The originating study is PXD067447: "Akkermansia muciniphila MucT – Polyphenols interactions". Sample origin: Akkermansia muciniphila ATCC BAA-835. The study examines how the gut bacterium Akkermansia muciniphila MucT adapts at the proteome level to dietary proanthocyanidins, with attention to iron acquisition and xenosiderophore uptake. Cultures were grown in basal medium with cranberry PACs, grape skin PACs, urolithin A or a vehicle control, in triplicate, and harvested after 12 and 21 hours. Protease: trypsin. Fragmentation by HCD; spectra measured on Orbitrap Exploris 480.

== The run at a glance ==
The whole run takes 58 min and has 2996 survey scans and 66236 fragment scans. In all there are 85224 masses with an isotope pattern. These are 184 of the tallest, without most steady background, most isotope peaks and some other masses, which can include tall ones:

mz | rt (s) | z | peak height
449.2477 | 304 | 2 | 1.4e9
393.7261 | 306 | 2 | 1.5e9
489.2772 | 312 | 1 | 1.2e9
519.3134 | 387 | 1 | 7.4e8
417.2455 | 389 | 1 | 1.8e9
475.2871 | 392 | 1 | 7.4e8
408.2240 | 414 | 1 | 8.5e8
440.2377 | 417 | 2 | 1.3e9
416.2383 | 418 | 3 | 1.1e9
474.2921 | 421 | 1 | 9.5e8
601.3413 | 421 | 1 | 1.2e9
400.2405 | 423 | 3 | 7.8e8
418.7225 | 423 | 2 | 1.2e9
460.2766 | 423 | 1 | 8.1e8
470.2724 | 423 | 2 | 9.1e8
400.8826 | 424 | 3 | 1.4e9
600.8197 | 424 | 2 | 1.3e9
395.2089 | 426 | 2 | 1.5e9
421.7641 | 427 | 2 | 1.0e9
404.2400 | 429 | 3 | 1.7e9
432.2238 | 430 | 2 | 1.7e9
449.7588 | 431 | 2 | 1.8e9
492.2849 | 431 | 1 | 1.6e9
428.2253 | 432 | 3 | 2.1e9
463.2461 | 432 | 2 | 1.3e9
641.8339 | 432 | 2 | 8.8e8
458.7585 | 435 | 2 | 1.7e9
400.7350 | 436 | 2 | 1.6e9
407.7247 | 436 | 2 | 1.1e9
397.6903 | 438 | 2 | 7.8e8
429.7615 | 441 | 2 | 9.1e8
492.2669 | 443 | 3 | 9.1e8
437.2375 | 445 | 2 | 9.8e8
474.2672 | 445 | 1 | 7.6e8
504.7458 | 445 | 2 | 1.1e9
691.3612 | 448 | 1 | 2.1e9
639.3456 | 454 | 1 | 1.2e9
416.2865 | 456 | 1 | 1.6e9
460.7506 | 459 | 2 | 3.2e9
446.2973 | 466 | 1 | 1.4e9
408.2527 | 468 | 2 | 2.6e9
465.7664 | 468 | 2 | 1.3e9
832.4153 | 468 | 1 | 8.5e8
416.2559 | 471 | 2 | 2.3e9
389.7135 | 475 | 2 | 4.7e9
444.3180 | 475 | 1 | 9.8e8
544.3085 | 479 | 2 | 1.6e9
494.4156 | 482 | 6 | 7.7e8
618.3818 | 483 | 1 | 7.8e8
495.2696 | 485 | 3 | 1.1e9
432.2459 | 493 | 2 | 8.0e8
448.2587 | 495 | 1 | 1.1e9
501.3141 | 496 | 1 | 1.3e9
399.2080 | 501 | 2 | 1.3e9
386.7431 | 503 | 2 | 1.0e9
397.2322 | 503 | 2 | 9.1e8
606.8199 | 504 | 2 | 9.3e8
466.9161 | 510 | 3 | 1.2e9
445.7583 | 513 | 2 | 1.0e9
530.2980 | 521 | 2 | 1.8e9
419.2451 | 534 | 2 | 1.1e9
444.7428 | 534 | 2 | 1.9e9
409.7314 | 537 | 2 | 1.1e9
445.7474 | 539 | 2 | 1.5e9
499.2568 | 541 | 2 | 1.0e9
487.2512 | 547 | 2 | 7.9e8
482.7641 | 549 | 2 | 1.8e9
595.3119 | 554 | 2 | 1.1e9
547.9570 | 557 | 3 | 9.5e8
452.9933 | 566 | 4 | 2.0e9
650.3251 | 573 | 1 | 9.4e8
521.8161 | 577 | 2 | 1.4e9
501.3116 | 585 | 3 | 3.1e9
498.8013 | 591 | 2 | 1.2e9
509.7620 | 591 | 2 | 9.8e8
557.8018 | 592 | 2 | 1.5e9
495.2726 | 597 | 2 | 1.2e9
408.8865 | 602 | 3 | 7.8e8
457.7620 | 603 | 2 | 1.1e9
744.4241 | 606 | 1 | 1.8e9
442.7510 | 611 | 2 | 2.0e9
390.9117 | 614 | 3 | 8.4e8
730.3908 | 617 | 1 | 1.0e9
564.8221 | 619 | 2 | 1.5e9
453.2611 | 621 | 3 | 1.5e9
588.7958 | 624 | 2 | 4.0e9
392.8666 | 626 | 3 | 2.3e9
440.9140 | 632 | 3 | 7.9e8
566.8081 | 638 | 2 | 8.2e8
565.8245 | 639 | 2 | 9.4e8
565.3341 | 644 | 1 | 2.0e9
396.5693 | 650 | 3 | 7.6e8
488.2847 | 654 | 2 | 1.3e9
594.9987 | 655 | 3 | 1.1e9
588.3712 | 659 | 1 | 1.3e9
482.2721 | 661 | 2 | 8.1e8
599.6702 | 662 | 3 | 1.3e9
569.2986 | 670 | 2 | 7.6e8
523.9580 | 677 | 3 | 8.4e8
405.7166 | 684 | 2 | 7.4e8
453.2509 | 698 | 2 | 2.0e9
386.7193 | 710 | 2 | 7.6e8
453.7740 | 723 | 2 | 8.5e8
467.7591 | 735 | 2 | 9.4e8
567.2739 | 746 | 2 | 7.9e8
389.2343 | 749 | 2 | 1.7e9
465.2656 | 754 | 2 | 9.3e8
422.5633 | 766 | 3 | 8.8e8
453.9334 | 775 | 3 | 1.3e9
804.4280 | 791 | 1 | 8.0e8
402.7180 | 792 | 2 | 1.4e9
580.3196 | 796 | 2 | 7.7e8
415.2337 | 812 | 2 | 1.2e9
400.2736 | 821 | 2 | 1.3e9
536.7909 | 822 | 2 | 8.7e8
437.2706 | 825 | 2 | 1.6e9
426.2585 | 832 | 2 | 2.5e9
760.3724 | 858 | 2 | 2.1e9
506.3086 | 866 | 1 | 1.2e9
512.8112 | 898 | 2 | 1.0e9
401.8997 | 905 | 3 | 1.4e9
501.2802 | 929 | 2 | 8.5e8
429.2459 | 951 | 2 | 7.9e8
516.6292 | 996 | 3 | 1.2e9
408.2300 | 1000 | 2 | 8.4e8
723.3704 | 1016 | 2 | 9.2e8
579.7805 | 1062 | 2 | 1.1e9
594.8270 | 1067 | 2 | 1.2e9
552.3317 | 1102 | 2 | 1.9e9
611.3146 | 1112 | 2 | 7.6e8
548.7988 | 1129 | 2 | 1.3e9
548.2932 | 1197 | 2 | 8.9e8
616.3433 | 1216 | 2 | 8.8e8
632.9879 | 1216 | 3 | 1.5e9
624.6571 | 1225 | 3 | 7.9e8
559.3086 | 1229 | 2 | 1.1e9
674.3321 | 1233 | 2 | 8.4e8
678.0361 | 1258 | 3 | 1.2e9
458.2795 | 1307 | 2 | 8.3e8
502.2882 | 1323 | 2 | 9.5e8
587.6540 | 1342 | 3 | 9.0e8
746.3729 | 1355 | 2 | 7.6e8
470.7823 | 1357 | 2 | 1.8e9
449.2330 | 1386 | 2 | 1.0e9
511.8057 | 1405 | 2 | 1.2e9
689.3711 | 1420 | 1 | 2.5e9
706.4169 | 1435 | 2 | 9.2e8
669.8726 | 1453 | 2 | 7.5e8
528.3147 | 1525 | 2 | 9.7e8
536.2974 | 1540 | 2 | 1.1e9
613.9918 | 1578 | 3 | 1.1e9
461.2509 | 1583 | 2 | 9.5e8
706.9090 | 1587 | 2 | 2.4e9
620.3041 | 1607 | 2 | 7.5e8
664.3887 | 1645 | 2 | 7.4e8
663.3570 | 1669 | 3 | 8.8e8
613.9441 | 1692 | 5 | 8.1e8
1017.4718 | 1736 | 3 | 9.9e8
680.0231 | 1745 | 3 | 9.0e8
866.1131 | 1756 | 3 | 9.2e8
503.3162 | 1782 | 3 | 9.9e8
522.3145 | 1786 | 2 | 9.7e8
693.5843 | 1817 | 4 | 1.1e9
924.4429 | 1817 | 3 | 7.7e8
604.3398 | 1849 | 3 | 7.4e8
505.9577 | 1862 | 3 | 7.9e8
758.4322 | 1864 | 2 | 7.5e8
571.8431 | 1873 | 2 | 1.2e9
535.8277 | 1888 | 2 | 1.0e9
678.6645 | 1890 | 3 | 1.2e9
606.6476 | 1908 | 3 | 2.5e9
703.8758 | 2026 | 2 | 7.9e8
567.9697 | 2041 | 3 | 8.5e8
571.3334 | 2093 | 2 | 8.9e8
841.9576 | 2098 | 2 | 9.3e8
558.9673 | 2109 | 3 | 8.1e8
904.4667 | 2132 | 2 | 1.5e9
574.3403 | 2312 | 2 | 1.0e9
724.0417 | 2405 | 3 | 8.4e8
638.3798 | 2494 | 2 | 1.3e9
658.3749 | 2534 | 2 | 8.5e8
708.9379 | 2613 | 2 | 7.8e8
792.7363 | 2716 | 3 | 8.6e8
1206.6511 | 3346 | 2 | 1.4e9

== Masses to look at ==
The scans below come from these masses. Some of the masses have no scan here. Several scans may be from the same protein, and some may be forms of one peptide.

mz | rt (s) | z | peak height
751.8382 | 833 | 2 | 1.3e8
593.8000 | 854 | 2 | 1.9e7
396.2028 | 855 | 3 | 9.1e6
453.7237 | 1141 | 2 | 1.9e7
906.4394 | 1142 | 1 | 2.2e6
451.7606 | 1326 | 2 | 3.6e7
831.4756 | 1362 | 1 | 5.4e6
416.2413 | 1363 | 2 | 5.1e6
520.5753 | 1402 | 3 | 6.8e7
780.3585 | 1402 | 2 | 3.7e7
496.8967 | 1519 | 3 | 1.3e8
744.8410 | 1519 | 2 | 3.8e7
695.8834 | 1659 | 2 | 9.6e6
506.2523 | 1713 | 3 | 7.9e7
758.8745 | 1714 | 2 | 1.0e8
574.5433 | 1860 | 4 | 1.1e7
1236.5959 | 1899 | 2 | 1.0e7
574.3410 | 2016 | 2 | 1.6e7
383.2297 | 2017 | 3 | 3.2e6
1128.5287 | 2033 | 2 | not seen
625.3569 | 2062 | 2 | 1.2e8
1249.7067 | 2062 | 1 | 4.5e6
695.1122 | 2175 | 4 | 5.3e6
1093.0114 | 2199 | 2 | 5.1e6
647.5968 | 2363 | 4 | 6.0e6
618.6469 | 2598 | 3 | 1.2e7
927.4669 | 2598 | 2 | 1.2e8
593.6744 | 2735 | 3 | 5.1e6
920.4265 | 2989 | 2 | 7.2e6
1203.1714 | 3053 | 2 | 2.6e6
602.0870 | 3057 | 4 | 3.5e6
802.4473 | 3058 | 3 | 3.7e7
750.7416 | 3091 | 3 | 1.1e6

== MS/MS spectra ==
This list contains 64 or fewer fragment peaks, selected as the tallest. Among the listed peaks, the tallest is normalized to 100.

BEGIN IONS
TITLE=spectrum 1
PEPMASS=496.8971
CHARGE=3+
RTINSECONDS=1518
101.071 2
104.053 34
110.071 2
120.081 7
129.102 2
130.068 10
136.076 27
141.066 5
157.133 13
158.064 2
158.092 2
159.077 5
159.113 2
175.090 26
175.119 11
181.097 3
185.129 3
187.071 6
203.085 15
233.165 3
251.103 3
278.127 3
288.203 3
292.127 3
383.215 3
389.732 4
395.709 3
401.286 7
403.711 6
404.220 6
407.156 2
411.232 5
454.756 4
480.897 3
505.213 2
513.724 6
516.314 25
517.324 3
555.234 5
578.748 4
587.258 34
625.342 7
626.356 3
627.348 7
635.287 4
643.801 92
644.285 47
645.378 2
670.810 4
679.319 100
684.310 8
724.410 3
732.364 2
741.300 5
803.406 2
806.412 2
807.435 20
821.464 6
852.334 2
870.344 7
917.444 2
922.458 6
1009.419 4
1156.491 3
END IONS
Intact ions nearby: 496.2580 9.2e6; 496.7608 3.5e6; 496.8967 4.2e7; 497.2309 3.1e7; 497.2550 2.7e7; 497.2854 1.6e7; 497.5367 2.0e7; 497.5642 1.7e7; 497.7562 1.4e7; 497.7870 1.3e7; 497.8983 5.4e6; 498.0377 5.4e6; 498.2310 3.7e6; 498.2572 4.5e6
Ions assigned:
  175.119 y1
  278.127 y2
  555.234 y4
  741.300 y6
  870.344 y7
  513.724 y8^2+
  587.258 y9^2+
  643.801 y10^2+
  679.319 y11^2+
  203.085 b2
  158.092 y1-NH3
  852.334 y7-H2O
  1009.419 y8-NH3
  505.213 y8-NH3^2+
  1156.491 y9-NH3
  578.748 y9-NH3^2+
  635.287 y10-NH3^2+
  670.810 y11-NH3^2+
  175.090 a2
  157.133 int AL-CO
  159.077 int EG-CO
  185.129 int AL
  187.071 int EG
  407.156 int ENY
  104.053 immonium M
  120.081 immonium F
  136.076 immonium Y
Candidate peptides:
#1 MALFREGENYCR (99%)

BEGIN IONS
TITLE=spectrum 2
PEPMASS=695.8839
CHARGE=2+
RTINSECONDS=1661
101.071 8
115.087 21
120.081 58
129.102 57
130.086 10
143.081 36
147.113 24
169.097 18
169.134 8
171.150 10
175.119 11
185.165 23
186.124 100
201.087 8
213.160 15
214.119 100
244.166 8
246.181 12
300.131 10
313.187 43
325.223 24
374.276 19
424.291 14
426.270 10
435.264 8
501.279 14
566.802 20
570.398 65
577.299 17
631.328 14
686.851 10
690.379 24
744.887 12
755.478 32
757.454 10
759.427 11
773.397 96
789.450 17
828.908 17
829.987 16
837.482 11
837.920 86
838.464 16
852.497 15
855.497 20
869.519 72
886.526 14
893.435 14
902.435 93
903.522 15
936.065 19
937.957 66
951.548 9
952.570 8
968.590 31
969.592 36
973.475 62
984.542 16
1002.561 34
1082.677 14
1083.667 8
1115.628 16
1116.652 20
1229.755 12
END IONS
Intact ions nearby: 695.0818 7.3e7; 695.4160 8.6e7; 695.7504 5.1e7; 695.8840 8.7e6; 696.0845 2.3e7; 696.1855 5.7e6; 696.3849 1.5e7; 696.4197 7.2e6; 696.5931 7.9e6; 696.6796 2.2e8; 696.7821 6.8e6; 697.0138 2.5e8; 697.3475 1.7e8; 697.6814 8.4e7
Ions assigned:
  147.113 y1
  759.427 y7
  1115.628 b11
  129.102 y1-H2O
  130.086 y1-NH3
  869.519 y8-H2O
  435.264 y8-H2O^2+
  120.081 immonium F
Candidate peptides:
#1 LGDFAKGAELLEK (65%)
#2 QVRRAAVNGYEK (10%)
Probable second peptide in the scan: NVVIKDSVFLVNGQPVKVK (3+), giving b2 214.119, y2 246.181, b3 313.187, y3 374.276, b4 426.270, y5 570.398, y7 755.478, b8 855.497, y9 968.590, b9 1002.561

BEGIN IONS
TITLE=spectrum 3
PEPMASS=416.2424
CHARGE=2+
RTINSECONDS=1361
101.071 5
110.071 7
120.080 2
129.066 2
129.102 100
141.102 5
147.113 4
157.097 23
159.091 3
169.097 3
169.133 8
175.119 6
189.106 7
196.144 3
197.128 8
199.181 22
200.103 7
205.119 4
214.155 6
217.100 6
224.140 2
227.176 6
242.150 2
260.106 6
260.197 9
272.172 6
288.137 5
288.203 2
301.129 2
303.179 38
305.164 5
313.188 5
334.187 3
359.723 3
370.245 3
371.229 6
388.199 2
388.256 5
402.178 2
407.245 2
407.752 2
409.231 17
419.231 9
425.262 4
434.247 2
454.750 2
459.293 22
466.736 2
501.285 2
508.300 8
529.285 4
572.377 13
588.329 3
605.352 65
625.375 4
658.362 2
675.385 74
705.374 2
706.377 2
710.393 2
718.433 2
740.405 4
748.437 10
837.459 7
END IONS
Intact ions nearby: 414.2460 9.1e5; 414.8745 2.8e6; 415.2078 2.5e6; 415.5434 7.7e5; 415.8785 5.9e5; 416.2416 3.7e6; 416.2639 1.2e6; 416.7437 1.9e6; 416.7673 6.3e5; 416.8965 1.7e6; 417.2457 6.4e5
Ions assigned:
  147.113 y1
  260.197 y2
  388.256 y3
  459.293 y4
  572.377 y5
  675.385 y6
  157.097 b2
  260.106 b3
  370.245 y3-H2O
  371.229 y3-NH3
  658.362 y6-NH3
  129.102 a2
  189.106 int CL-CO
  200.103 int AQ
  214.155 int QL-CO
  217.100 int CL
  242.150 int QL
  288.137 int CLA
  313.188 int LAQ
  101.071 immonium Q
Candidate peptides:
#1 GVCLAQLK (99%)

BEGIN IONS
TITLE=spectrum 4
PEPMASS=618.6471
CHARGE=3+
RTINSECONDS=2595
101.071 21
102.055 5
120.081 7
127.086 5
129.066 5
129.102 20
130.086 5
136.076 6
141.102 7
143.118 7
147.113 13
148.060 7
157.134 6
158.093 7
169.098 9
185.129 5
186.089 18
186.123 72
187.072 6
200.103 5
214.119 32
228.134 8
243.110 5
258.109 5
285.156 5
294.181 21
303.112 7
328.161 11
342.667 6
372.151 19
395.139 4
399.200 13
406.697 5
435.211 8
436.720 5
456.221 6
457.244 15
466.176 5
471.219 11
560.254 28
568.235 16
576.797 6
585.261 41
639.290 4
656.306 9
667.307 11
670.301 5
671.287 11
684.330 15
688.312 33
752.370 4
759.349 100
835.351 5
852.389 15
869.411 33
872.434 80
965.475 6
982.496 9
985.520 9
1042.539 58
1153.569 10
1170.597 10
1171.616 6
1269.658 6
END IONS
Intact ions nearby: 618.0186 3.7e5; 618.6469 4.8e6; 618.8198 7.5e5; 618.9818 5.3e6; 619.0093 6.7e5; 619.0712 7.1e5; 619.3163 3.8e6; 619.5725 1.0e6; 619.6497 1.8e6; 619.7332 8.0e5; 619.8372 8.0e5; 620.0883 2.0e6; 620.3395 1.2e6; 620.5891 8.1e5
Ions assigned:
  147.113 y1
  294.181 y2
  457.244 y3
  560.254 y4
  688.312 y5
  759.349 y6
  872.434 y7
  436.720 y7^2+
  985.520 y8
  1042.539 y9
  1170.597 y10
  1269.658 y11
  214.119 b2
  328.161 b3
  399.200 b4
  456.221 b5
  585.261 b6
  684.330 b7
  869.411 b9
  982.496 b10
  129.102 y1-H2O
  130.086 y1-NH3
  671.287 y5-NH3
  1153.569 y10-NH3
  568.235 b6-NH3
  667.307 b7-NH3
  852.389 b9-NH3
  965.475 b10-NH3
  186.123 a2
  129.066 int AG
  157.134 int LA-CO
  158.093 int NA-CO
  185.129 int LA
  186.089 int NA
  187.072 int GE
  200.103 int AQ
  228.134 int VQ
  243.110 int NAG
  258.109 int AGE
  285.156 int VNA
  303.112 int AQC
  372.151 int NAGE
  395.139 int QCY
  466.176 int AQCY
  101.071 immonium Q
  102.055 immonium E
  120.081 immonium F
  136.076 immonium Y
Candidate peptides:
#1 NVNAGEVQGLLAQCYFK (99%)

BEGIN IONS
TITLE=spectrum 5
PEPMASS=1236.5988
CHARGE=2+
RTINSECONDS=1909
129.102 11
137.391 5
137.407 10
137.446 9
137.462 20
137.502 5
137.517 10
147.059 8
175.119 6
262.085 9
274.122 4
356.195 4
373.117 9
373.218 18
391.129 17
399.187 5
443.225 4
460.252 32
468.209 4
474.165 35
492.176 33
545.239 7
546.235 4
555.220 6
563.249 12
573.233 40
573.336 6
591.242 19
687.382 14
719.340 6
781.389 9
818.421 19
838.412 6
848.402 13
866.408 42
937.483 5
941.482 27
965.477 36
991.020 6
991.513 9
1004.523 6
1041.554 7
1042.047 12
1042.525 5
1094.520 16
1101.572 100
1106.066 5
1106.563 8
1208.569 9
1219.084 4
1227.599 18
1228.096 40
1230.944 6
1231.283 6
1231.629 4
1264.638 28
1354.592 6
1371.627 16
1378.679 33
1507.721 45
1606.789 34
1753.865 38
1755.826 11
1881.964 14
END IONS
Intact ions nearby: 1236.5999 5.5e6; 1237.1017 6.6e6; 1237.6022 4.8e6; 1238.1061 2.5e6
Ions assigned:
  175.119 y1
  373.218 y3
  460.252 y4
  573.336 y5
  687.382 y6
  818.421 y7
  1004.523 y9
  1101.572 y10
  1264.638 y11
  1378.679 y12
  1507.721 y13
  1606.789 y14
  1753.865 y15
  1881.964 y16
  941.482 y16^2+
  991.020 y17^2+
  1106.066 y19^2+
  262.085 b2
  391.129 b3
  492.176 b4
  591.242 b5
  719.340 b6
  866.408 b7
  965.477 b8
  1094.520 b9
  1208.569 b10
  1371.627 b11
  356.195 y3-NH3
  443.225 y4-NH3
  373.117 b3-H2O
  474.165 b4-H2O
  573.233 b5-H2O
  848.402 b7-H2O
  1354.592 b11-NH3
  147.059 a1
  563.249 a5
  838.412 a7
  937.483 a8
  1227.599 parent-H2O^2+
  1228.096 parent-NH3^2+
  1106.563 y19^2+ M+1
Candidate peptides:
#1 C(pam)SETVKFVENYPSVMNISPTR (75%)

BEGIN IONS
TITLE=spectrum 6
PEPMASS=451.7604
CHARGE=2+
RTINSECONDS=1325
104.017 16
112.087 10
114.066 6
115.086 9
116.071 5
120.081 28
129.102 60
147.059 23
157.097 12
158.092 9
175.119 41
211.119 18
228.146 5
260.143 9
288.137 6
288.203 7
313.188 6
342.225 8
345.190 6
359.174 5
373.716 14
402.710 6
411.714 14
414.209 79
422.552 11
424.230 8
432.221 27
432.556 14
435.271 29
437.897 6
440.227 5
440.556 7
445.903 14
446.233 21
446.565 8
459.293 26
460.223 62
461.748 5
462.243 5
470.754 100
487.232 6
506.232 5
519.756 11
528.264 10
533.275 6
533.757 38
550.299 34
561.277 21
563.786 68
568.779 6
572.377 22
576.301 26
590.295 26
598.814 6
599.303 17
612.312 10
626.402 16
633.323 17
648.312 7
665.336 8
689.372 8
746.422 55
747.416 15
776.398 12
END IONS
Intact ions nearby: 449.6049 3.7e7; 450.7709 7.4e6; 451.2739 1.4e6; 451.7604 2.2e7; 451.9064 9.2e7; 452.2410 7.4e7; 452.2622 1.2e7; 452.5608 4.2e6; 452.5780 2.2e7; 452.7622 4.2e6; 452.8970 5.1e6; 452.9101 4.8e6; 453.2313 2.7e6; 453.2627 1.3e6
Ions assigned:
  459.293 y4
  572.377 y5
  746.422 y6
  373.716 y6^2+
  157.097 b2
  129.102 a2
Candidate peptides:
#1 GVC(pam)LAQLK (40%)

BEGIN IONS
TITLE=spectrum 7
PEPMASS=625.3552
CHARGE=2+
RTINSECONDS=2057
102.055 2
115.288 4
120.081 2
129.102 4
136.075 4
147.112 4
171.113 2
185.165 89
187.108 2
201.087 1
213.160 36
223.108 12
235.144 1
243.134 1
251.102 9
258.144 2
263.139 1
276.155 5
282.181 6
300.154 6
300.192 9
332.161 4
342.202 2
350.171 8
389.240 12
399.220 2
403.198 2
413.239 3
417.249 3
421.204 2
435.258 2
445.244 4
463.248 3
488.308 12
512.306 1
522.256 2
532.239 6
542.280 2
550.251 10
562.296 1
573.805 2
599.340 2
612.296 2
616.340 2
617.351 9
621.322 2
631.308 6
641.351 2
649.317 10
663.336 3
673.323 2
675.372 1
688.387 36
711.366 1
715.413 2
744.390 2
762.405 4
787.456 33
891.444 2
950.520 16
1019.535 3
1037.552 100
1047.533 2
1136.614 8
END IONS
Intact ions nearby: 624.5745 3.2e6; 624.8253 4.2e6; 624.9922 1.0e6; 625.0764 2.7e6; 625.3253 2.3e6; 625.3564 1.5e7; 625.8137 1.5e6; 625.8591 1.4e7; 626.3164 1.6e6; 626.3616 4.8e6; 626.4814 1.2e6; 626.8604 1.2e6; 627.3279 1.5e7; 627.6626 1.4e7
Ions assigned:
  147.112 y1
  276.155 y2
  389.240 y3
  488.308 y4
  617.351 y5
  688.387 y6
  787.456 y7
  950.520 y8
  1037.552 y9
  1136.614 y10
  213.160 b2
  300.192 b3
  762.405 b7
  129.102 y1-H2O
  258.144 y2-H2O
  599.340 y5-H2O
  1019.535 y9-H2O
  282.181 b3-H2O
  445.244 b4-H2O
  744.390 b7-H2O
  185.165 a2
  171.113 int VA
  187.108 int VS
  201.087 int AE
  223.108 int SY-CO
  235.144 int YV-CO
  243.134 int LE
  251.102 int SY
  263.139 int YV
  300.154 int VAE
  332.161 int VSY-H2O
  342.202 int EVL
  350.171 int VSY
  413.239 int AEVL
  102.055 immonium E
  136.075 immonium Y
Candidate peptides:
#1 LVSYVAEVLEK (99%)

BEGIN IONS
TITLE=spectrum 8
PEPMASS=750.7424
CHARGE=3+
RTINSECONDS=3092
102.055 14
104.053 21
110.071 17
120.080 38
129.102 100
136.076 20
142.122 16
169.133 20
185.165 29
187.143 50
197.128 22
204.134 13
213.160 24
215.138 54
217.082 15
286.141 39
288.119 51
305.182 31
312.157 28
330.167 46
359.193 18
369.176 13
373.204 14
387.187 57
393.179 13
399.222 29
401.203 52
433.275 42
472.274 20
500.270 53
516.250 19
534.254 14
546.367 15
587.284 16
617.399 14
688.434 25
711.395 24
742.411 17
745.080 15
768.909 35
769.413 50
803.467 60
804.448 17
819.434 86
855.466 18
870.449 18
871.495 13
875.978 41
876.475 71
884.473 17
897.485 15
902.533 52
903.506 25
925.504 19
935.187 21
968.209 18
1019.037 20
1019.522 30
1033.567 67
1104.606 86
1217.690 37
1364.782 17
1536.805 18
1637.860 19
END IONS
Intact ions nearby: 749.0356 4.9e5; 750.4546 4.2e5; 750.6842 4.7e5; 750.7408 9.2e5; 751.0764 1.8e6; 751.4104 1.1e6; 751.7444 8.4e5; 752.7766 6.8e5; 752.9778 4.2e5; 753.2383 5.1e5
Ions assigned:
  204.134 y2
  305.182 y3
  433.275 y4
  546.367 y5
  617.399 y6
  688.434 y7
  803.467 y8
  902.533 y9
  1033.567 y10
  1104.606 y11
  1217.690 y12
  1364.782 y13
  711.395 y14^2+
  1536.805 y15
  768.909 y15^2+
  1637.860 y16
  819.434 y16^2+
  875.978 y17^2+
  925.504 y18^2+
  215.138 b2
  330.167 b3
  401.203 b4
  500.270 b5
  129.102 y1-H2O
  197.128 b2-H2O
  312.157 b3-H2O
  187.143 a2
  472.274 a5
  185.165 int VI-CO
  213.160 int VI
  217.082 int TD
  286.141 int DAV
  288.119 int TDA
  387.187 int TDAV
  399.222 int DAVI
  104.053 immonium M
  120.080 immonium F
  769.413 y15^2+ M+1
  876.475 y17^2+ M+1
Candidate peptides:
#1 ITDAVITN(deam)GFLAMVDAAIKTGK (99%)

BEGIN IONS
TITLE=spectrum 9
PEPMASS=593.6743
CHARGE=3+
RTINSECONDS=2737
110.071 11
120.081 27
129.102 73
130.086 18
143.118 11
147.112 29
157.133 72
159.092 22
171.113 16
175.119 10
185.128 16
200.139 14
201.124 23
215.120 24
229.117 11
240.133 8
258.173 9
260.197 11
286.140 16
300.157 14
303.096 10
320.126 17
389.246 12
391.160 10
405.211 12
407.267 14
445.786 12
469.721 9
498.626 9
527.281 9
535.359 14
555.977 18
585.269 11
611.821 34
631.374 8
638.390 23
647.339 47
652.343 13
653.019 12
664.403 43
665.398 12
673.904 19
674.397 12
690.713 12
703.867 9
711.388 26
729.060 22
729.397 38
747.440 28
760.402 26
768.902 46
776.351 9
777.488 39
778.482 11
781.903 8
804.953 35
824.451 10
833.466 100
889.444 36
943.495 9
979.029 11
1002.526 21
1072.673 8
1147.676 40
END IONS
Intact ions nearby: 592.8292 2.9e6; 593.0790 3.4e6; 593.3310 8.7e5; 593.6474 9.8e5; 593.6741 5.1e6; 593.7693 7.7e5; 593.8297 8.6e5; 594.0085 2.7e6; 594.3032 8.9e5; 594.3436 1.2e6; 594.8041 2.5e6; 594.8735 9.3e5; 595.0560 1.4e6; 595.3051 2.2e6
Ions assigned:
  147.112 y1
  260.197 y2
  407.267 y3
  535.359 y4
  664.403 y5
  777.488 y6
  389.246 y6^2+
  445.786 y7^2+
  1147.676 y10
  638.390 y11^2+
  673.904 y12^2+
  747.440 y13^2+
  498.626 y13^3+
  804.953 y14^2+
  833.466 y15^2+
  555.977 y15^3+
  171.113 b2
  286.140 b3
  760.402 b8
  889.444 b9
  1002.526 b10
  129.102 y1-H2O
  130.086 y1-NH3
  665.398 y12-NH3^2+
  824.451 y15-H2O^2+
  143.118 a2
  200.139 int AK
  320.126 int GDF
  391.160 int GDFA
  405.211 int EKF
  120.081 immonium F
Candidate peptides:
#1 LGDFAKGAELLEKFLK (99%)

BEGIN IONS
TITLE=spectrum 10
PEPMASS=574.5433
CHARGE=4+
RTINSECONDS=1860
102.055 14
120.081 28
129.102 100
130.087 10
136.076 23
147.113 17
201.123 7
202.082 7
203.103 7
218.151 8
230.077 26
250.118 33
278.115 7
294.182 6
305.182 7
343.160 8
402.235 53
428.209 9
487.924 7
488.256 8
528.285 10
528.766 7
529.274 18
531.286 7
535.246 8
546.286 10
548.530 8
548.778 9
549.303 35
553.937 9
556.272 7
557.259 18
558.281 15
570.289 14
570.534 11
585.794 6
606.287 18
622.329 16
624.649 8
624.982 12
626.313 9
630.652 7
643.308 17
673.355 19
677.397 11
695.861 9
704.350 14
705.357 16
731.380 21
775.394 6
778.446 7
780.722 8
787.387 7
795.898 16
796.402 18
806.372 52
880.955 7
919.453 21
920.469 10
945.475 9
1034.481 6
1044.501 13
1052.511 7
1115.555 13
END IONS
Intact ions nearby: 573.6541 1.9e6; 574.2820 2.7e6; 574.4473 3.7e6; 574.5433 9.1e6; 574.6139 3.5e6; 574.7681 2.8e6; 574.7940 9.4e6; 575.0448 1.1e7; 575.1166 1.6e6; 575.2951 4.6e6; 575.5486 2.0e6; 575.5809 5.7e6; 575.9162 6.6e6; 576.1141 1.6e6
Ions assigned:
  147.113 y1
  218.151 y2
  305.182 y3
  402.235 y4
  549.303 y5
  677.397 y6
  778.446 y7
  1115.555 y10
  558.281 y10^2+
  622.329 y11^2+
  695.861 y12^2+
  731.380 y13^2+
  487.924 y13^3+
  795.898 y14^2+
  880.955 y16^2+
  945.475 y17^2+
  630.652 y17^3+
  673.355 y18^3+
  278.115 b2
  535.246 b4
  606.287 b5
  705.357 b6
  1052.511 b9
  129.102 y1-H2O
  130.087 y1-NH3
  201.123 y2-NH3
  787.387 y14-NH3^2+
  250.118 a2
  570.289 parent-NH3^4+
  102.055 immonium E
  120.081 immonium F
  136.076 immonium Y
  488.256 y13^3+ M+1
  796.402 y14^2+ M+1
Candidate peptides:
#1 NYKEAVEAFKACYTKFPSAK (99%)

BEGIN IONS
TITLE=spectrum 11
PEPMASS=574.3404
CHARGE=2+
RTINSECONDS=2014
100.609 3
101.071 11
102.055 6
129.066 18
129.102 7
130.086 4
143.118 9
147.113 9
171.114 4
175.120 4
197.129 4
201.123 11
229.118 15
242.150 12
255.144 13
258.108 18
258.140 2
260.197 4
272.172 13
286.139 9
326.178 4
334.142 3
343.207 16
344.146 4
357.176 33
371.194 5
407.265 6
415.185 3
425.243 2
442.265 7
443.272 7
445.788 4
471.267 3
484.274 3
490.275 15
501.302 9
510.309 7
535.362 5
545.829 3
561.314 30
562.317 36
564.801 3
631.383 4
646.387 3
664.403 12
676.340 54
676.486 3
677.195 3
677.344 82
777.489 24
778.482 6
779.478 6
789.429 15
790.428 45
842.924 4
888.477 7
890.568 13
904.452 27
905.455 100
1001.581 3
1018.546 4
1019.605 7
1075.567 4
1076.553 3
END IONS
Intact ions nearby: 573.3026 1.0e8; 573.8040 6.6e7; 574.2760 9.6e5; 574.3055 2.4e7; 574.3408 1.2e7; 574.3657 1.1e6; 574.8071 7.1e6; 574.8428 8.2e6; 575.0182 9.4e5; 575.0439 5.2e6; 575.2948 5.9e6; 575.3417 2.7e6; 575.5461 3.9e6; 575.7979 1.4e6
Relative to scan 9, the neutral mass is about 631.33 Da lighter. Recurring here: that scan's y1, y2, y3, y4, y5, y6 and y7^2+. Shifted by that mass: scan 9's b8 to 129.066 (b2 here), b9 to 258.108 (b3 here), b10 to 371.194 (b4 here).
Ions assigned:
  147.113 y1
  260.197 y2
  407.265 y3
  535.362 y4
  664.403 y5
  777.489 y6
  890.568 y7
  445.788 y7^2+
  1019.605 y8
  510.309 y8^2+
  545.829 y9^2+
  129.066 b2
  258.108 b3
  371.194 b4
  484.274 b5
  888.477 b8
  129.102 y1-H2O
  130.086 y1-NH3
  646.387 y5-H2O
  501.302 y8-H2O^2+
  101.071 a2
  102.055 immonium E
Candidate peptides:
#1 GAELLEKFLK (99%)
Probable second peptide in the scan: AGIDIDAFAPR (2+), giving y1 175.120, b3 242.150, y2 272.172, y3 343.207, b4 357.176, y4 490.275, y5 561.314, y6 676.340, y7 789.429, y8 904.452

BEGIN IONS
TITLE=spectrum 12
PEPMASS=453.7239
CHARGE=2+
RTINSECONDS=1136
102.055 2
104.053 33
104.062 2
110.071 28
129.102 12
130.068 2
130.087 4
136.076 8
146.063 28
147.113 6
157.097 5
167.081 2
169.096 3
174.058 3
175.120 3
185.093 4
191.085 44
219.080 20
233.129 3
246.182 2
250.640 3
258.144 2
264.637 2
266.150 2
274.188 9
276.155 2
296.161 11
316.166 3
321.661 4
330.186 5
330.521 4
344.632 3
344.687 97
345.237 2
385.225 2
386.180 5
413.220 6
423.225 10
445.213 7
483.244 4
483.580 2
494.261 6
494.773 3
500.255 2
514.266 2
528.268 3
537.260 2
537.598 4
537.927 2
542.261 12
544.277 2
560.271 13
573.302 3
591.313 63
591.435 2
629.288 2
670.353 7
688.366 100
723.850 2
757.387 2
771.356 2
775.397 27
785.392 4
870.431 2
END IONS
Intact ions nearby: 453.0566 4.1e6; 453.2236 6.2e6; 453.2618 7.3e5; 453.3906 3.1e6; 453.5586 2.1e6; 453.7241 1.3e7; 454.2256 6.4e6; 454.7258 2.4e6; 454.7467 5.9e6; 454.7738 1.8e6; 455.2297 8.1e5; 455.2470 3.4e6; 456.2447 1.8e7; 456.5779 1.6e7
Ions assigned:
  147.113 y1
  276.155 y2
  423.225 y3
  494.261 y4
  591.313 y5
  296.161 y5^2+
  688.366 y6
  344.687 y6^2+
  775.397 y7
  219.080 b2
  129.102 y1-H2O
  130.087 y1-NH3
  258.144 y2-H2O
  573.302 y5-H2O
  670.353 y6-H2O
  757.387 y7-H2O
  191.085 a2
  445.213 parent-NH3^2+
  157.097 int SP-CO
  167.081 int SP-H2O
  169.096 int PA
  185.093 int SP
  266.150 int PPA
  316.166 int PAF
  413.220 int PPAF
  542.261 int PPAFE
  102.055 immonium E
  104.053 immonium M
Candidate peptides:
#1 MSPPAFEK (99%)

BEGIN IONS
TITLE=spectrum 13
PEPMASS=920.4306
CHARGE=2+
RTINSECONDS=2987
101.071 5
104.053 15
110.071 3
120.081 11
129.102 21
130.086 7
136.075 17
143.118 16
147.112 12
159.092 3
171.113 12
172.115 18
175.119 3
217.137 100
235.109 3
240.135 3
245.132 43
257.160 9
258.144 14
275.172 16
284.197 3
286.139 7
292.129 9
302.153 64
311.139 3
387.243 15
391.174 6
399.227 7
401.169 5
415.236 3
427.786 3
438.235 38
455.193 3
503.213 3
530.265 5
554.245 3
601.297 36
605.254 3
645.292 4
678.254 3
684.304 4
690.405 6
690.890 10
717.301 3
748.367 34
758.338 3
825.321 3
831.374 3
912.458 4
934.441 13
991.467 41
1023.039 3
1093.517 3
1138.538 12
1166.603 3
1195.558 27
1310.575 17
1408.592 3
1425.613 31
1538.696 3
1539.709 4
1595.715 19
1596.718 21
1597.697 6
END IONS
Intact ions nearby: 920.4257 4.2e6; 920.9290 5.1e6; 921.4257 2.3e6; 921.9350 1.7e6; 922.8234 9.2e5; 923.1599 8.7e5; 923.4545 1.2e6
Ions assigned:
  147.112 y1
  275.172 y2
  438.235 y3
  601.297 y4
  748.367 y5
  934.441 y6
  991.467 y7
  1138.538 y8
  1195.558 y9
  1310.575 y10
  1425.613 y11
  1538.696 y12
  1595.715 y13
  245.132 b2
  302.153 b3
  415.236 b4
  530.265 b5
  645.292 b6
  129.102 y1-H2O
  130.086 y1-NH3
  257.160 y2-H2O
  258.144 y2-NH3
  1408.592 y11-NH3
  684.304 b7-H2O
  831.374 b8-H2O
  217.137 a2
  387.243 a4
  143.118 int LG-CO
  171.113 int LG
  284.197 int LGL
  286.139 int GLD
  292.129 int YQ
  311.139 int FY
  391.174 int FGW
  399.227 int LGLD
  401.169 int GLDD
  455.193 int YYQ
  101.071 immonium Q
  104.053 immonium M
  120.081 immonium F
  136.075 immonium Y
  159.092 immonium W
  1539.709 y12 M+1
  1596.718 y13 M+1
Candidate peptides:
#1 MLGLDDGFGWFYYQK (90%)

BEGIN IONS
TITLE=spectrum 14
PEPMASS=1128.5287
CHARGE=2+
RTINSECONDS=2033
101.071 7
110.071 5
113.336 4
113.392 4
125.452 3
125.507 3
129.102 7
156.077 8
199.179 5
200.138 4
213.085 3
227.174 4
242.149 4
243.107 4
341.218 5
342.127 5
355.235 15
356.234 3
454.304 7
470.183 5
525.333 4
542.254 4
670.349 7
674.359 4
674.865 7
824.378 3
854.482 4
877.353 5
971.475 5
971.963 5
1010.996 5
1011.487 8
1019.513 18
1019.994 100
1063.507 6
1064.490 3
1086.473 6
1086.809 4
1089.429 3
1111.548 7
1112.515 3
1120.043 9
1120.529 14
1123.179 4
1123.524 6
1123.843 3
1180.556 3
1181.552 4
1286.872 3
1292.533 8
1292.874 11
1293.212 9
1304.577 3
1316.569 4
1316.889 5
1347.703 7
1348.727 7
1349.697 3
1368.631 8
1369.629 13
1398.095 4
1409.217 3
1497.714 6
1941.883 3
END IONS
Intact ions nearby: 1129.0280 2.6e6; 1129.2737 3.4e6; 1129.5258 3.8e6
Ions assigned:
  824.378 y7
  1180.556 y10
  1368.631 y12
  1010.996 y18-NH3^2+
  1181.552 y10 M+1
Candidate peptides:
#1 MSPPAFEKGMENLTSC(pam)VTSR (35%)

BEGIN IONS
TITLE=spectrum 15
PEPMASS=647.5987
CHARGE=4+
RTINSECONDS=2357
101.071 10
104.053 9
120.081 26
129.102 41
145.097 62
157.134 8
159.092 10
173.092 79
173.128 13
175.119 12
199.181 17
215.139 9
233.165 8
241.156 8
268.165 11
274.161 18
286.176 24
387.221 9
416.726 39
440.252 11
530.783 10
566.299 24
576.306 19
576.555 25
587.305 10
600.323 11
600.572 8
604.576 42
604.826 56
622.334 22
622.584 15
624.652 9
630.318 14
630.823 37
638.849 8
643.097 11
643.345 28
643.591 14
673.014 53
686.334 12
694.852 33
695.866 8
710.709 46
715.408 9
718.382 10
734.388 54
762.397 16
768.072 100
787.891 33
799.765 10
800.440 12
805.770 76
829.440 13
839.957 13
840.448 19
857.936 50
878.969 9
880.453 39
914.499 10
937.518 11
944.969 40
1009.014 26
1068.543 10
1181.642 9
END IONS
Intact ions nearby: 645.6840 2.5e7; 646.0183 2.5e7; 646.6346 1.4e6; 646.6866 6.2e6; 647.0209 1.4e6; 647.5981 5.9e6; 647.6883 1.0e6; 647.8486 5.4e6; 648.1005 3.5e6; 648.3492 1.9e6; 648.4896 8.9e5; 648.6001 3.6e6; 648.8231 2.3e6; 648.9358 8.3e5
Ions assigned:
  175.119 y1
  274.161 y4^2+
  416.726 y7^2+
  530.783 y9^2+
  566.299 y10^2+
  630.823 y11^2+
  694.852 y12^2+
  787.891 y13^2+
  880.453 y15^2+
  587.305 y15^3+
  944.969 y16^2+
  630.318 y16^3+
  1009.014 y17^2+
  673.014 y17^3+
  710.709 y18^3+
  734.388 y19^3+
  768.072 y20^3+
  576.306 y20^4+
  805.770 y21^3+
  604.576 y21^4+
  829.440 y22^3+
  622.334 y22^4+
  173.092 b2
  286.176 b3
  387.221 b4
  686.334 y12-NH3^2+
  268.165 b3-H2O
  440.252 b5-H2O
  145.097 a2
  643.097 parent-H2O^4+
  643.345 parent-NH3^4+
  215.139 int LT
  101.071 immonium Q
  159.092 immonium W
  576.555 y20^4+ M+1
  604.826 y21^4+ M+1
  622.584 y22^4+ M+1
  643.591 parent-NH3^4+ M+1
Candidate peptides:
#1 TALTAIKEGKWQEALDAVDRCIR (99%)

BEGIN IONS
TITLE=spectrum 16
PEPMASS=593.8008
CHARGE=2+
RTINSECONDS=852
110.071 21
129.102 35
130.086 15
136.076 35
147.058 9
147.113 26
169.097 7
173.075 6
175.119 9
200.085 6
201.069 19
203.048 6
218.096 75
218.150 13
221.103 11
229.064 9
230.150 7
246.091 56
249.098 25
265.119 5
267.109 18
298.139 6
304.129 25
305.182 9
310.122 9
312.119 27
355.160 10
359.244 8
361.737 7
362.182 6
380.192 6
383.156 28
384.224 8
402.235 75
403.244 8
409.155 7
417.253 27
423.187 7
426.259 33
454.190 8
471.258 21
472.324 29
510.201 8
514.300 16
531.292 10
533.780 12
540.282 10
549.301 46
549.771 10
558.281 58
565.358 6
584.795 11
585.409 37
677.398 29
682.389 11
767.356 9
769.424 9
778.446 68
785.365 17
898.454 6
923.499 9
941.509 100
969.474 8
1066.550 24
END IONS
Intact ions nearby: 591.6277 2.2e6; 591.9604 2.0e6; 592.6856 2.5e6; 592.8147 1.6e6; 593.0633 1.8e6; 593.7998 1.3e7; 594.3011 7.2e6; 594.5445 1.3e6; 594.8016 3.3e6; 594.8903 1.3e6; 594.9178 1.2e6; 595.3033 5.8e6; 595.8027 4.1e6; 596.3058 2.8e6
Relative to scan 10, the neutral mass is about 1108.56 Da lighter. Recurring here: scan 10's y1, y2, y3, y4, y5, y6 and y7.
Ions assigned:
  147.113 y1
  218.150 y2
  305.182 y3
  402.235 y4
  549.301 y5
  677.398 y6
  778.446 y7
  941.509 y8
  471.258 y8^2+
  558.281 y9^2+
  246.091 b2
  409.155 b3
  510.201 b4
  785.365 b6
  129.102 y1-H2O
  130.086 y1-NH3
  384.224 y4-H2O
  531.292 y5-H2O
  923.499 y8-H2O
  549.771 y9-NH3^2+
  767.356 b6-H2O
  218.096 a2
  584.795 parent-H2O^2+
  230.150 int TK
  265.119 int YT
  540.282 int YTKF
  136.076 immonium Y
Candidate peptides:
#1 AC(pam)YTKFPSAK (90%)

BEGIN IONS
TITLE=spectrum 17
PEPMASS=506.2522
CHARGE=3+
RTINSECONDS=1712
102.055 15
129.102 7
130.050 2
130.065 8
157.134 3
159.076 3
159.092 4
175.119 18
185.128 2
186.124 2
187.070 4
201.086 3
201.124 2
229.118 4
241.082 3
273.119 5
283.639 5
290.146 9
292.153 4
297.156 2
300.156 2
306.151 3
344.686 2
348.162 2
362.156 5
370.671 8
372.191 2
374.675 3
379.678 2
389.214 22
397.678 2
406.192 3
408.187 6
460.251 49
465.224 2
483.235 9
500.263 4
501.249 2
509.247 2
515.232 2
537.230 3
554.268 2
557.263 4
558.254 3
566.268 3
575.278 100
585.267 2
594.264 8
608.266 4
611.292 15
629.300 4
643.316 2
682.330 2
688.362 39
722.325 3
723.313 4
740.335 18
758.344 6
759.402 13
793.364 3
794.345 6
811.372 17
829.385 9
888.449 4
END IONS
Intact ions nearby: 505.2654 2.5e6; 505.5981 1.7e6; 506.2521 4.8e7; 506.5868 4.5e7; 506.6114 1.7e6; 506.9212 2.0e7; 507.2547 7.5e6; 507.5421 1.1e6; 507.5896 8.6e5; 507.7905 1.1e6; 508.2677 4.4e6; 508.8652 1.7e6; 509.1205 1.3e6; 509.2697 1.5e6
Ions assigned:
  175.119 y1
  290.146 y2
  389.214 y3
  460.251 y4
  575.278 y5
  688.362 y6
  344.686 y6^2+
  759.402 y7
  888.449 y8
  187.070 b2
  501.249 b4
  629.300 b5
  758.344 b6
  379.678 b6^2+
  829.385 b7
  273.119 y2-NH3
  372.191 y3-NH3
  557.263 y5-H2O
  558.254 y5-NH3
  297.156 b3-H2O
  483.235 b4-H2O
  611.292 b5-H2O
  306.151 b5-H2O^2+
  740.335 b6-H2O
  370.671 b6-H2O^2+
  811.372 b7-H2O
  406.192 b7-H2O^2+
  102.055 a1
  159.076 a2
  157.134 int AL-CO
  185.128 int AL
  186.124 int GK
  201.086 int EA
  201.124 int LD-CO
  229.118 int LD
  300.156 int ALD
  500.263 int GKWQ
  159.092 immonium W
Candidate peptides:
#1 EGKWQEALDAVDR (99%)

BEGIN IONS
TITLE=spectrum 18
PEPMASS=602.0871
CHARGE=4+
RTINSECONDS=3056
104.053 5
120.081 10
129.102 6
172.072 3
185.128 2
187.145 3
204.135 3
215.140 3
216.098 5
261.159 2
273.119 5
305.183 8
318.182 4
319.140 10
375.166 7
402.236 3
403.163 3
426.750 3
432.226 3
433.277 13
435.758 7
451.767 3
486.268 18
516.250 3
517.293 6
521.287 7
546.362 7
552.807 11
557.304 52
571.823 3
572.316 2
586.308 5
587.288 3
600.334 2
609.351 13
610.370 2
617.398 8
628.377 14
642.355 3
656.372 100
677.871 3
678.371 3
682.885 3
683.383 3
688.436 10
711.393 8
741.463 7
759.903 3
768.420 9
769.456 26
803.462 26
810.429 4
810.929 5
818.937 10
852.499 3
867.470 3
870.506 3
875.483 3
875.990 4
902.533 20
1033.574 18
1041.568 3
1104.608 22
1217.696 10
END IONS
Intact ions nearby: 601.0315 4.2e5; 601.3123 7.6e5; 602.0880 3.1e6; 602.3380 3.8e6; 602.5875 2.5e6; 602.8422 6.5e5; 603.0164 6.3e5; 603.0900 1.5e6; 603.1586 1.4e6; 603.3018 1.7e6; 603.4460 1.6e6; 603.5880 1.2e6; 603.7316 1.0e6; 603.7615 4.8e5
Relative to scan 8, this peptide measures about 155.11 Da heavier. Recurring here: that scan's y6, y7, y8, y9, y10, y11, y12 and y14^2+.
Ions assigned:
  204.135 y2
  305.183 y3
  433.277 y4
  546.362 y5
  617.398 y6
  688.436 y7
  803.462 y8
  402.236 y8^2+
  902.533 y9
  451.767 y9^2+
  1033.574 y10
  517.293 y10^2+
  1104.608 y11
  552.807 y11^2+
  1217.696 y12
  609.351 y12^2+
  682.885 y13^2+
  711.393 y14^2+
  768.420 y15^2+
  818.937 y16^2+
  875.483 y17^2+
  486.268 b4
  557.304 b5
  656.372 b6
  769.456 b7
  870.506 b8
  435.758 b8^2+
  1041.568 b10
  521.287 b10^2+
  129.102 y1-H2O
  759.903 y15-NH3^2+
  810.429 y16-NH3^2+
  852.499 b8-H2O
  426.750 b8-H2O^2+
  586.308 b11-NH3^2+
  642.355 b12-H2O^2+
  677.871 b13-H2O^2+
  678.371 b13-NH3^2+
  628.377 a6
  741.463 a7
  172.072 int NG
  185.128 int LA
  187.145 int IT-CO
  215.140 int IT
  216.098 int TN
  261.159 int FL
  273.119 int TNG
  318.182 int GFL
  319.140 int NGF
  432.226 int NGFL
  104.053 immonium M
  120.081 immonium F
  683.383 y13^2+ M+1
  810.929 y16-NH3^2+ M+1
  875.990 y17^2+ M+1
Candidate peptides:
#1 RITDAVITNGFLAMVDAAIKTGK (99%)

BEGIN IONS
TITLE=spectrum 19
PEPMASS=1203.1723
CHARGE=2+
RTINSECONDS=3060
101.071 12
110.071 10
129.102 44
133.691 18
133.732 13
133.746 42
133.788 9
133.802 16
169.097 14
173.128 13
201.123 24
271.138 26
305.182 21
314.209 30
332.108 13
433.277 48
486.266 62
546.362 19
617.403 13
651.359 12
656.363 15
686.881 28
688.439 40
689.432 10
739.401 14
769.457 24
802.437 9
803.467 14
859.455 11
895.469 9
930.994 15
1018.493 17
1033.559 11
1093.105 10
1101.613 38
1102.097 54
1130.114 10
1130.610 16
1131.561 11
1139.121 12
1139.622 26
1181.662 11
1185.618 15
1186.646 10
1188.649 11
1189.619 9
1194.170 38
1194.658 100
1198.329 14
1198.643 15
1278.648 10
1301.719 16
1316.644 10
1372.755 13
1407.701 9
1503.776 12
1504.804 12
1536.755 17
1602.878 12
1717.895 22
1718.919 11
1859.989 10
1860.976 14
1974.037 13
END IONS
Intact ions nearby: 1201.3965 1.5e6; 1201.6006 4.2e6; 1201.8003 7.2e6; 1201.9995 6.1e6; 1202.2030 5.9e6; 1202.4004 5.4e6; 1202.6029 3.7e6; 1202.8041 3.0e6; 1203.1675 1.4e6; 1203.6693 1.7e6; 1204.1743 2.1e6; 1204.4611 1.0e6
Same neutral mass as scan 18, in a different charge state and at about the same time. The peaks in common include that scan's b7, y3, y4, y5, y6, y7, y8 and y10.
Ions assigned:
  305.182 y3
  433.277 y4
  546.362 y5
  617.403 y6
  688.439 y7
  803.467 y8
  1033.559 y10
  486.266 b4
  656.363 b6
  769.457 b7
  1188.649 b11
  1301.719 b12
  651.359 b12^2+
  1372.755 b13
  686.881 b13^2+
  1503.776 b14
  1602.878 b15
  1717.895 b16
  859.455 b16^2+
  1859.989 b18
  1101.613 b21^2+
  1130.114 b22^2+
  129.102 y1-H2O
  1093.105 b21-NH3^2+
  1194.170 parent-H2O^2+
  1194.658 parent-NH3^2+
  314.209 int VIT
  1130.610 b22^2+ M+1
Candidate peptides:
#1 RITDAVITNGFLAMVDAAIKTGK (99%)

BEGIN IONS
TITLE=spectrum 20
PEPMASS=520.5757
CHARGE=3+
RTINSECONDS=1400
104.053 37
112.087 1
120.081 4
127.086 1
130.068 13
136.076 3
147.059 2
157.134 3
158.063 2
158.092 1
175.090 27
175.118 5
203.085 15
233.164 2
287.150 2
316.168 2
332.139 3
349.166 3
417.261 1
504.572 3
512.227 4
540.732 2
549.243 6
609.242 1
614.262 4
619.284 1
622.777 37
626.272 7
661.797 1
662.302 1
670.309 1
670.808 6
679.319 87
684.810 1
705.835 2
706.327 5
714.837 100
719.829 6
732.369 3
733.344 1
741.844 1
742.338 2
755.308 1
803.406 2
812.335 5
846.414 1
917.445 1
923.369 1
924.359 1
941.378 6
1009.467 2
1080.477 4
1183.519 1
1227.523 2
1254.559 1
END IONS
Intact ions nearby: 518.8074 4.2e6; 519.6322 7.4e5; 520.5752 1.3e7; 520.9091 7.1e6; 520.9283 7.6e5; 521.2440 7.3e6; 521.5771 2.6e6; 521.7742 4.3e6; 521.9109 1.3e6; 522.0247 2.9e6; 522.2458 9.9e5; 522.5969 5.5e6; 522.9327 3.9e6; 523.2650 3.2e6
Relative to scan 1, this peptide measures about 71.04 Da heavier. Shared peaks include scan 1's b2 and y1. Shifted by that mass, divided by the ion's charge: scan 1's y2 to 349.166, y4 to 626.272, y6 to 812.335, y7 to 941.378, y8^2+ to 549.243.
Ions assigned:
  175.118 y1
  349.166 y2
  512.227 y3
  626.272 y4
  755.308 y5
  812.335 y6
  941.378 y7
  549.243 y8^2+
  622.777 y9^2+
  679.319 y10^2+
  714.837 y11^2+
  203.085 b2
  316.168 b3
  158.092 y1-NH3
  332.139 y2-NH3
  609.242 y4-NH3
  923.369 y7-H2O
  924.359 y7-NH3
  540.732 y8-NH3^2+
  1227.523 y9-NH3
  614.262 y9-NH3^2+
  670.309 y10-H2O^2+
  670.808 y10-NH3^2+
  705.835 y11-H2O^2+
  706.327 y11-NH3^2+
  175.090 a2
  417.261 int LFR
  104.053 immonium M
  112.087 immonium R-NH3
  120.081 immonium F
  136.076 immonium Y
Candidate peptides:
#1 MALFREGENYC(pam)R (90%)

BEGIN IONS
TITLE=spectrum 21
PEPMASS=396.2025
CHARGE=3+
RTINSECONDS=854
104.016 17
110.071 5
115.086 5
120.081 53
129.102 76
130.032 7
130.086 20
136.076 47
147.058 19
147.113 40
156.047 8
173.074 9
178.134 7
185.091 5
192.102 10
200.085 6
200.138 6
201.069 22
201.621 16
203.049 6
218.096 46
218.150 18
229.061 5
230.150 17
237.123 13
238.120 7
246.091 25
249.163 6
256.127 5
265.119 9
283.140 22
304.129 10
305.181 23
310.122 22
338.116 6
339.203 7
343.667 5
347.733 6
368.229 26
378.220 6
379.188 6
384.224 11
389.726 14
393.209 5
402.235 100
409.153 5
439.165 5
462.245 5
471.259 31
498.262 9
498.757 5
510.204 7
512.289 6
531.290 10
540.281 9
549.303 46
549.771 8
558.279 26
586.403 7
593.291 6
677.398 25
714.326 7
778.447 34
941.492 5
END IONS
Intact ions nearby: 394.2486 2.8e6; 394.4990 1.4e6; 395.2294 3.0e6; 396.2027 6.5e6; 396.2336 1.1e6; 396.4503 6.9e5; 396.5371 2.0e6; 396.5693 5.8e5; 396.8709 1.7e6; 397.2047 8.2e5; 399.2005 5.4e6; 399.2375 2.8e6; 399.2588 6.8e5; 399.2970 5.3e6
Same neutral mass as scan 16, at another charge and at about the same time. Shared peaks include that scan's y2, y3, y4, y5, y6, y7, y8^2+ and y9^2+.
Ions assigned:
  147.113 y1
  218.150 y2
  305.181 y3
  402.235 y4
  201.621 y4^2+
  549.303 y5
  677.398 y6
  339.203 y6^2+
  778.447 y7
  389.726 y7^2+
  471.259 y8^2+
  558.279 y9^2+
  246.091 b2
  409.153 b3
  510.204 b4
  129.102 y1-H2O
  130.086 y1-NH3
  200.138 y2-H2O
  384.224 y4-H2O
  531.290 y5-H2O
  549.771 y9-NH3^2+
  218.096 a2
  185.091 int PS
  230.150 int TK
  237.123 int YT-CO
  238.120 int PSA-H2O
  256.127 int PSA
  265.119 int YT
  310.122 int C(pam)Y-CO
  338.116 int C(pam)Y
  439.165 int C(pam)YT
  540.281 int YTKF
  120.081 immonium F
  136.076 immonium Y
Candidate peptides:
#1 AC(pam)YTKFPSAK (90%)

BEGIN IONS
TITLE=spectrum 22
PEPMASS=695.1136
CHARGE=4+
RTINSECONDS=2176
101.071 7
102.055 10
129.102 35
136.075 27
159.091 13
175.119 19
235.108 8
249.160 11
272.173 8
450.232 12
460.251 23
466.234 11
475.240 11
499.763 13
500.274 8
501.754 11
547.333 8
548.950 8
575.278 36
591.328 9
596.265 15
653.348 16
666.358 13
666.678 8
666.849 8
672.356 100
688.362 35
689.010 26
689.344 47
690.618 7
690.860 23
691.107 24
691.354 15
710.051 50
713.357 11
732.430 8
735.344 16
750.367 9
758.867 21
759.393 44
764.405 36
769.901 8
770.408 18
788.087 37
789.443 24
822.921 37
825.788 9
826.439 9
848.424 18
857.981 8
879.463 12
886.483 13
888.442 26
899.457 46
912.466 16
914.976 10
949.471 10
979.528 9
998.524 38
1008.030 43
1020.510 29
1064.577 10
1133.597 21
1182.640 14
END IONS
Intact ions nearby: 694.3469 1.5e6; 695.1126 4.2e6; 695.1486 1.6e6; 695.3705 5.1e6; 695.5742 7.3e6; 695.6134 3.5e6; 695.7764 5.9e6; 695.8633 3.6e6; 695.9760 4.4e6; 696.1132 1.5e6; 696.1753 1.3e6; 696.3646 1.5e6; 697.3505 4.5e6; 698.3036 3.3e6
Against scan 17, this peptide measures about 1260.69 Da heavier. The peaks in common include that scan's y1, y4, y5, y6, y7 and y8.
Ions assigned:
  175.119 y1
  460.251 y4
  575.278 y5
  688.362 y6
  759.393 y7
  888.442 y8
  758.867 y13^2+
  822.921 y14^2+
  548.950 y14^3+
  879.463 y15^2+
  914.976 y16^2+
  666.358 y23^4+
  735.344 b6
  848.424 b7
  949.471 b8
  475.240 b8^2+
  1020.510 b9
  1133.597 b10
  750.367 y13-NH3^2+
  466.234 b8-H2O^2+
  501.754 b9-H2O^2+
  690.860 parent-NH3^4+
  101.071 immonium Q
  102.055 immonium E
  136.075 immonium Y
  159.091 immonium W
  691.107 parent-NH3^4+ M+1
  691.354 parent-NH3^4+ M+2
Candidate peptides:
#1 DYQRTALTAIKEGKWQEALDAVDR (99%)

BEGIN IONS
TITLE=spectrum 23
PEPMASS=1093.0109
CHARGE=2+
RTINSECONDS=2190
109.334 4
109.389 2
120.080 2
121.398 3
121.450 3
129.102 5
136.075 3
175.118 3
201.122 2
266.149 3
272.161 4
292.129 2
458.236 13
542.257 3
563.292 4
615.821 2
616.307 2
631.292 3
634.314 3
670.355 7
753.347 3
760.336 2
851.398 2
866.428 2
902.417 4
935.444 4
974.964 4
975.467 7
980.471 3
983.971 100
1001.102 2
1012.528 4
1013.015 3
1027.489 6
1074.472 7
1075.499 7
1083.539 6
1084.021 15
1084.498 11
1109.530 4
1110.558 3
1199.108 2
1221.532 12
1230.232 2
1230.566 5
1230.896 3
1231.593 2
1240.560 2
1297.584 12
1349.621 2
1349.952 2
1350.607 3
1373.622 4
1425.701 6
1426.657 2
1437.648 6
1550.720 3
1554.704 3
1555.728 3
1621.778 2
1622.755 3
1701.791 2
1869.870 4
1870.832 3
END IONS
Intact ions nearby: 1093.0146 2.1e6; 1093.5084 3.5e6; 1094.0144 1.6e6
Relative to scan 12, this peptide measures about 1278.57 Da heavier. Moved by the same mass, divided by the ion's charge: that scan's y1 to 1425.701 (y13 here), y2 to 1554.704 (y14 here), y3 to 1701.791 (y15 here), y5 to 1869.870 (y17 here), y5^2+ to 935.444 (y17^2+ here).
Ions assigned:
  175.118 y1
  753.347 y7
  866.428 y8
  980.471 y9
  1109.530 y10
  1240.560 y11
  1297.584 y12
  1425.701 y13
  1554.704 y14
  1701.791 y15
  851.398 y15^2+
  1869.870 y17
  935.444 y17^2+
  983.971 y18^2+
  1027.489 y19^2+
  631.292 b6
  760.336 b7
  974.964 y18-H2O^2+
  975.467 y18-NH3^2+
  1084.021 parent-H2O^2+
  1084.498 parent-NH3^2+
  201.122 int VT
  266.149 int PPA
  542.257 int PPAFE
  670.355 int PPAFEK
  120.080 immonium F
Candidate peptides:
#1 MSPPAFEKGMENLTSCVTSR (99%)

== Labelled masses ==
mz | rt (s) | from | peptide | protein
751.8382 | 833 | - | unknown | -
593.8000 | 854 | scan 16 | AC(pam)YTKFPSAK | Tetratricopeptide TPR_2 repeat protein (B2UP12)
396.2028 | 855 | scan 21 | AC(pam)YTKFPSAK | Tetratricopeptide TPR_2 repeat protein (B2UP12)
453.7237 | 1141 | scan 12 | MSPPAFEK | Tetratricopeptide TPR_2 repeat protein (B2UP12)
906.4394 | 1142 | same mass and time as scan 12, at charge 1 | MSPPAFEK | Tetratricopeptide TPR_2 repeat protein (B2UP12)
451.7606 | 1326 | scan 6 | GVC(pam)LAQLK (only a guess) | Tetratricopeptide TPR_2 repeat protein (B2UP12), if the peptide is right
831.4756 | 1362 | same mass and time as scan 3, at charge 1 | GVCLAQLK | Tetratricopeptide TPR_2 repeat protein (B2UP12)
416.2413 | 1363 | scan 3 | GVCLAQLK | Tetratricopeptide TPR_2 repeat protein (B2UP12)
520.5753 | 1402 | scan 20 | MALFREGENYC(pam)R | Tetratricopeptide TPR_2 repeat protein (B2UP12)
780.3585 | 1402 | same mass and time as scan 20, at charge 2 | MALFREGENYC(pam)R | Tetratricopeptide TPR_2 repeat protein (B2UP12)
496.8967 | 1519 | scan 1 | MALFREGENYCR | Tetratricopeptide TPR_2 repeat protein (B2UP12)
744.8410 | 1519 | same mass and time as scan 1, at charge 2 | MALFREGENYCR | Tetratricopeptide TPR_2 repeat protein (B2UP12)
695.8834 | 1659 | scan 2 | LGDFAKGAELLEK (uncertain) | Tetratricopeptide TPR_2 repeat protein (B2UP12), if the peptide is right
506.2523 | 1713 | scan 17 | EGKWQEALDAVDR | Tetratricopeptide TPR_2 repeat protein (B2UP12)
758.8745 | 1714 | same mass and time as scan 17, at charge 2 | EGKWQEALDAVDR | Tetratricopeptide TPR_2 repeat protein (B2UP12)
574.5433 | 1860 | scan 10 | NYKEAVEAFKACYTKFPSAK | Tetratricopeptide TPR_2 repeat protein (B2UP12)
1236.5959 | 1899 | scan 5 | C(pam)SETVKFVENYPSVMNISPTR (uncertain) | Tetratricopeptide TPR_2 repeat protein (B2UP12), if the peptide is right
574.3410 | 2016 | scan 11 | GAELLEKFLK | Tetratricopeptide TPR_2 repeat protein (B2UP12)
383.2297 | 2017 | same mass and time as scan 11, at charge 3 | GAELLEKFLK | Tetratricopeptide TPR_2 repeat protein (B2UP12)
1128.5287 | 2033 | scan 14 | MSPPAFEKGMENLTSC(pam)VTSR (only a guess) | Tetratricopeptide TPR_2 repeat protein (B2UP12), if the peptide is right
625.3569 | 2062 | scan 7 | LVSYVAEVLEK | Tetratricopeptide TPR_2 repeat protein (B2UP12)
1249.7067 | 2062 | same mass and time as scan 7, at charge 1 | LVSYVAEVLEK | Tetratricopeptide TPR_2 repeat protein (B2UP12)
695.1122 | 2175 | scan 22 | DYQRTALTAIKEGKWQEALDAVDR | Tetratricopeptide TPR_2 repeat protein (B2UP12)
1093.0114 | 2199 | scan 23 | MSPPAFEKGMENLTSCVTSR | Tetratricopeptide TPR_2 repeat protein (B2UP12)
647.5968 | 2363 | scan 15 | TALTAIKEGKWQEALDAVDRCIR | Tetratricopeptide TPR_2 repeat protein (B2UP12)
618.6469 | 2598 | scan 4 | NVNAGEVQGLLAQCYFK | Tetratricopeptide TPR_2 repeat protein (B2UP12)
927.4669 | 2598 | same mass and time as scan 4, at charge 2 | NVNAGEVQGLLAQCYFK | Tetratricopeptide TPR_2 repeat protein (B2UP12)
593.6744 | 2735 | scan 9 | LGDFAKGAELLEKFLK | Tetratricopeptide TPR_2 repeat protein (B2UP12)
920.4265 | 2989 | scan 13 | MLGLDDGFGWFYYQK | Tetratricopeptide TPR_2 repeat protein (B2UP12)
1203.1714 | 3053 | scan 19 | RITDAVITNGFLAMVDAAIKTGK | Tetratricopeptide TPR_2 repeat protein (B2UP12)
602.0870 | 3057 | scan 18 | RITDAVITNGFLAMVDAAIKTGK | Tetratricopeptide TPR_2 repeat protein (B2UP12)
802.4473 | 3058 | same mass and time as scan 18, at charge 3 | RITDAVITNGFLAMVDAAIKTGK | Tetratricopeptide TPR_2 repeat protein (B2UP12)
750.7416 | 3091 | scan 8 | ITDAVITN(deam)GFLAMVDAAIKTGK | Tetratricopeptide TPR_2 repeat protein (B2UP12)

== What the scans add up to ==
- Scans 1, 3, 4, 7, 8, 9, 10, 11, 12, 13, 15, 16, 17, 18, 19, 20, 21, 22 and 23: 16 peptides of Tetratricopeptide TPR_2 repeat protein (Amuc_0544, B2UP12). These scans cover residues 34-60, 68-110, 116-143, 153-189, 194-216 and 245-255 of its 1077 residues. Scans 2, 5, 6 and 14 may belong here too.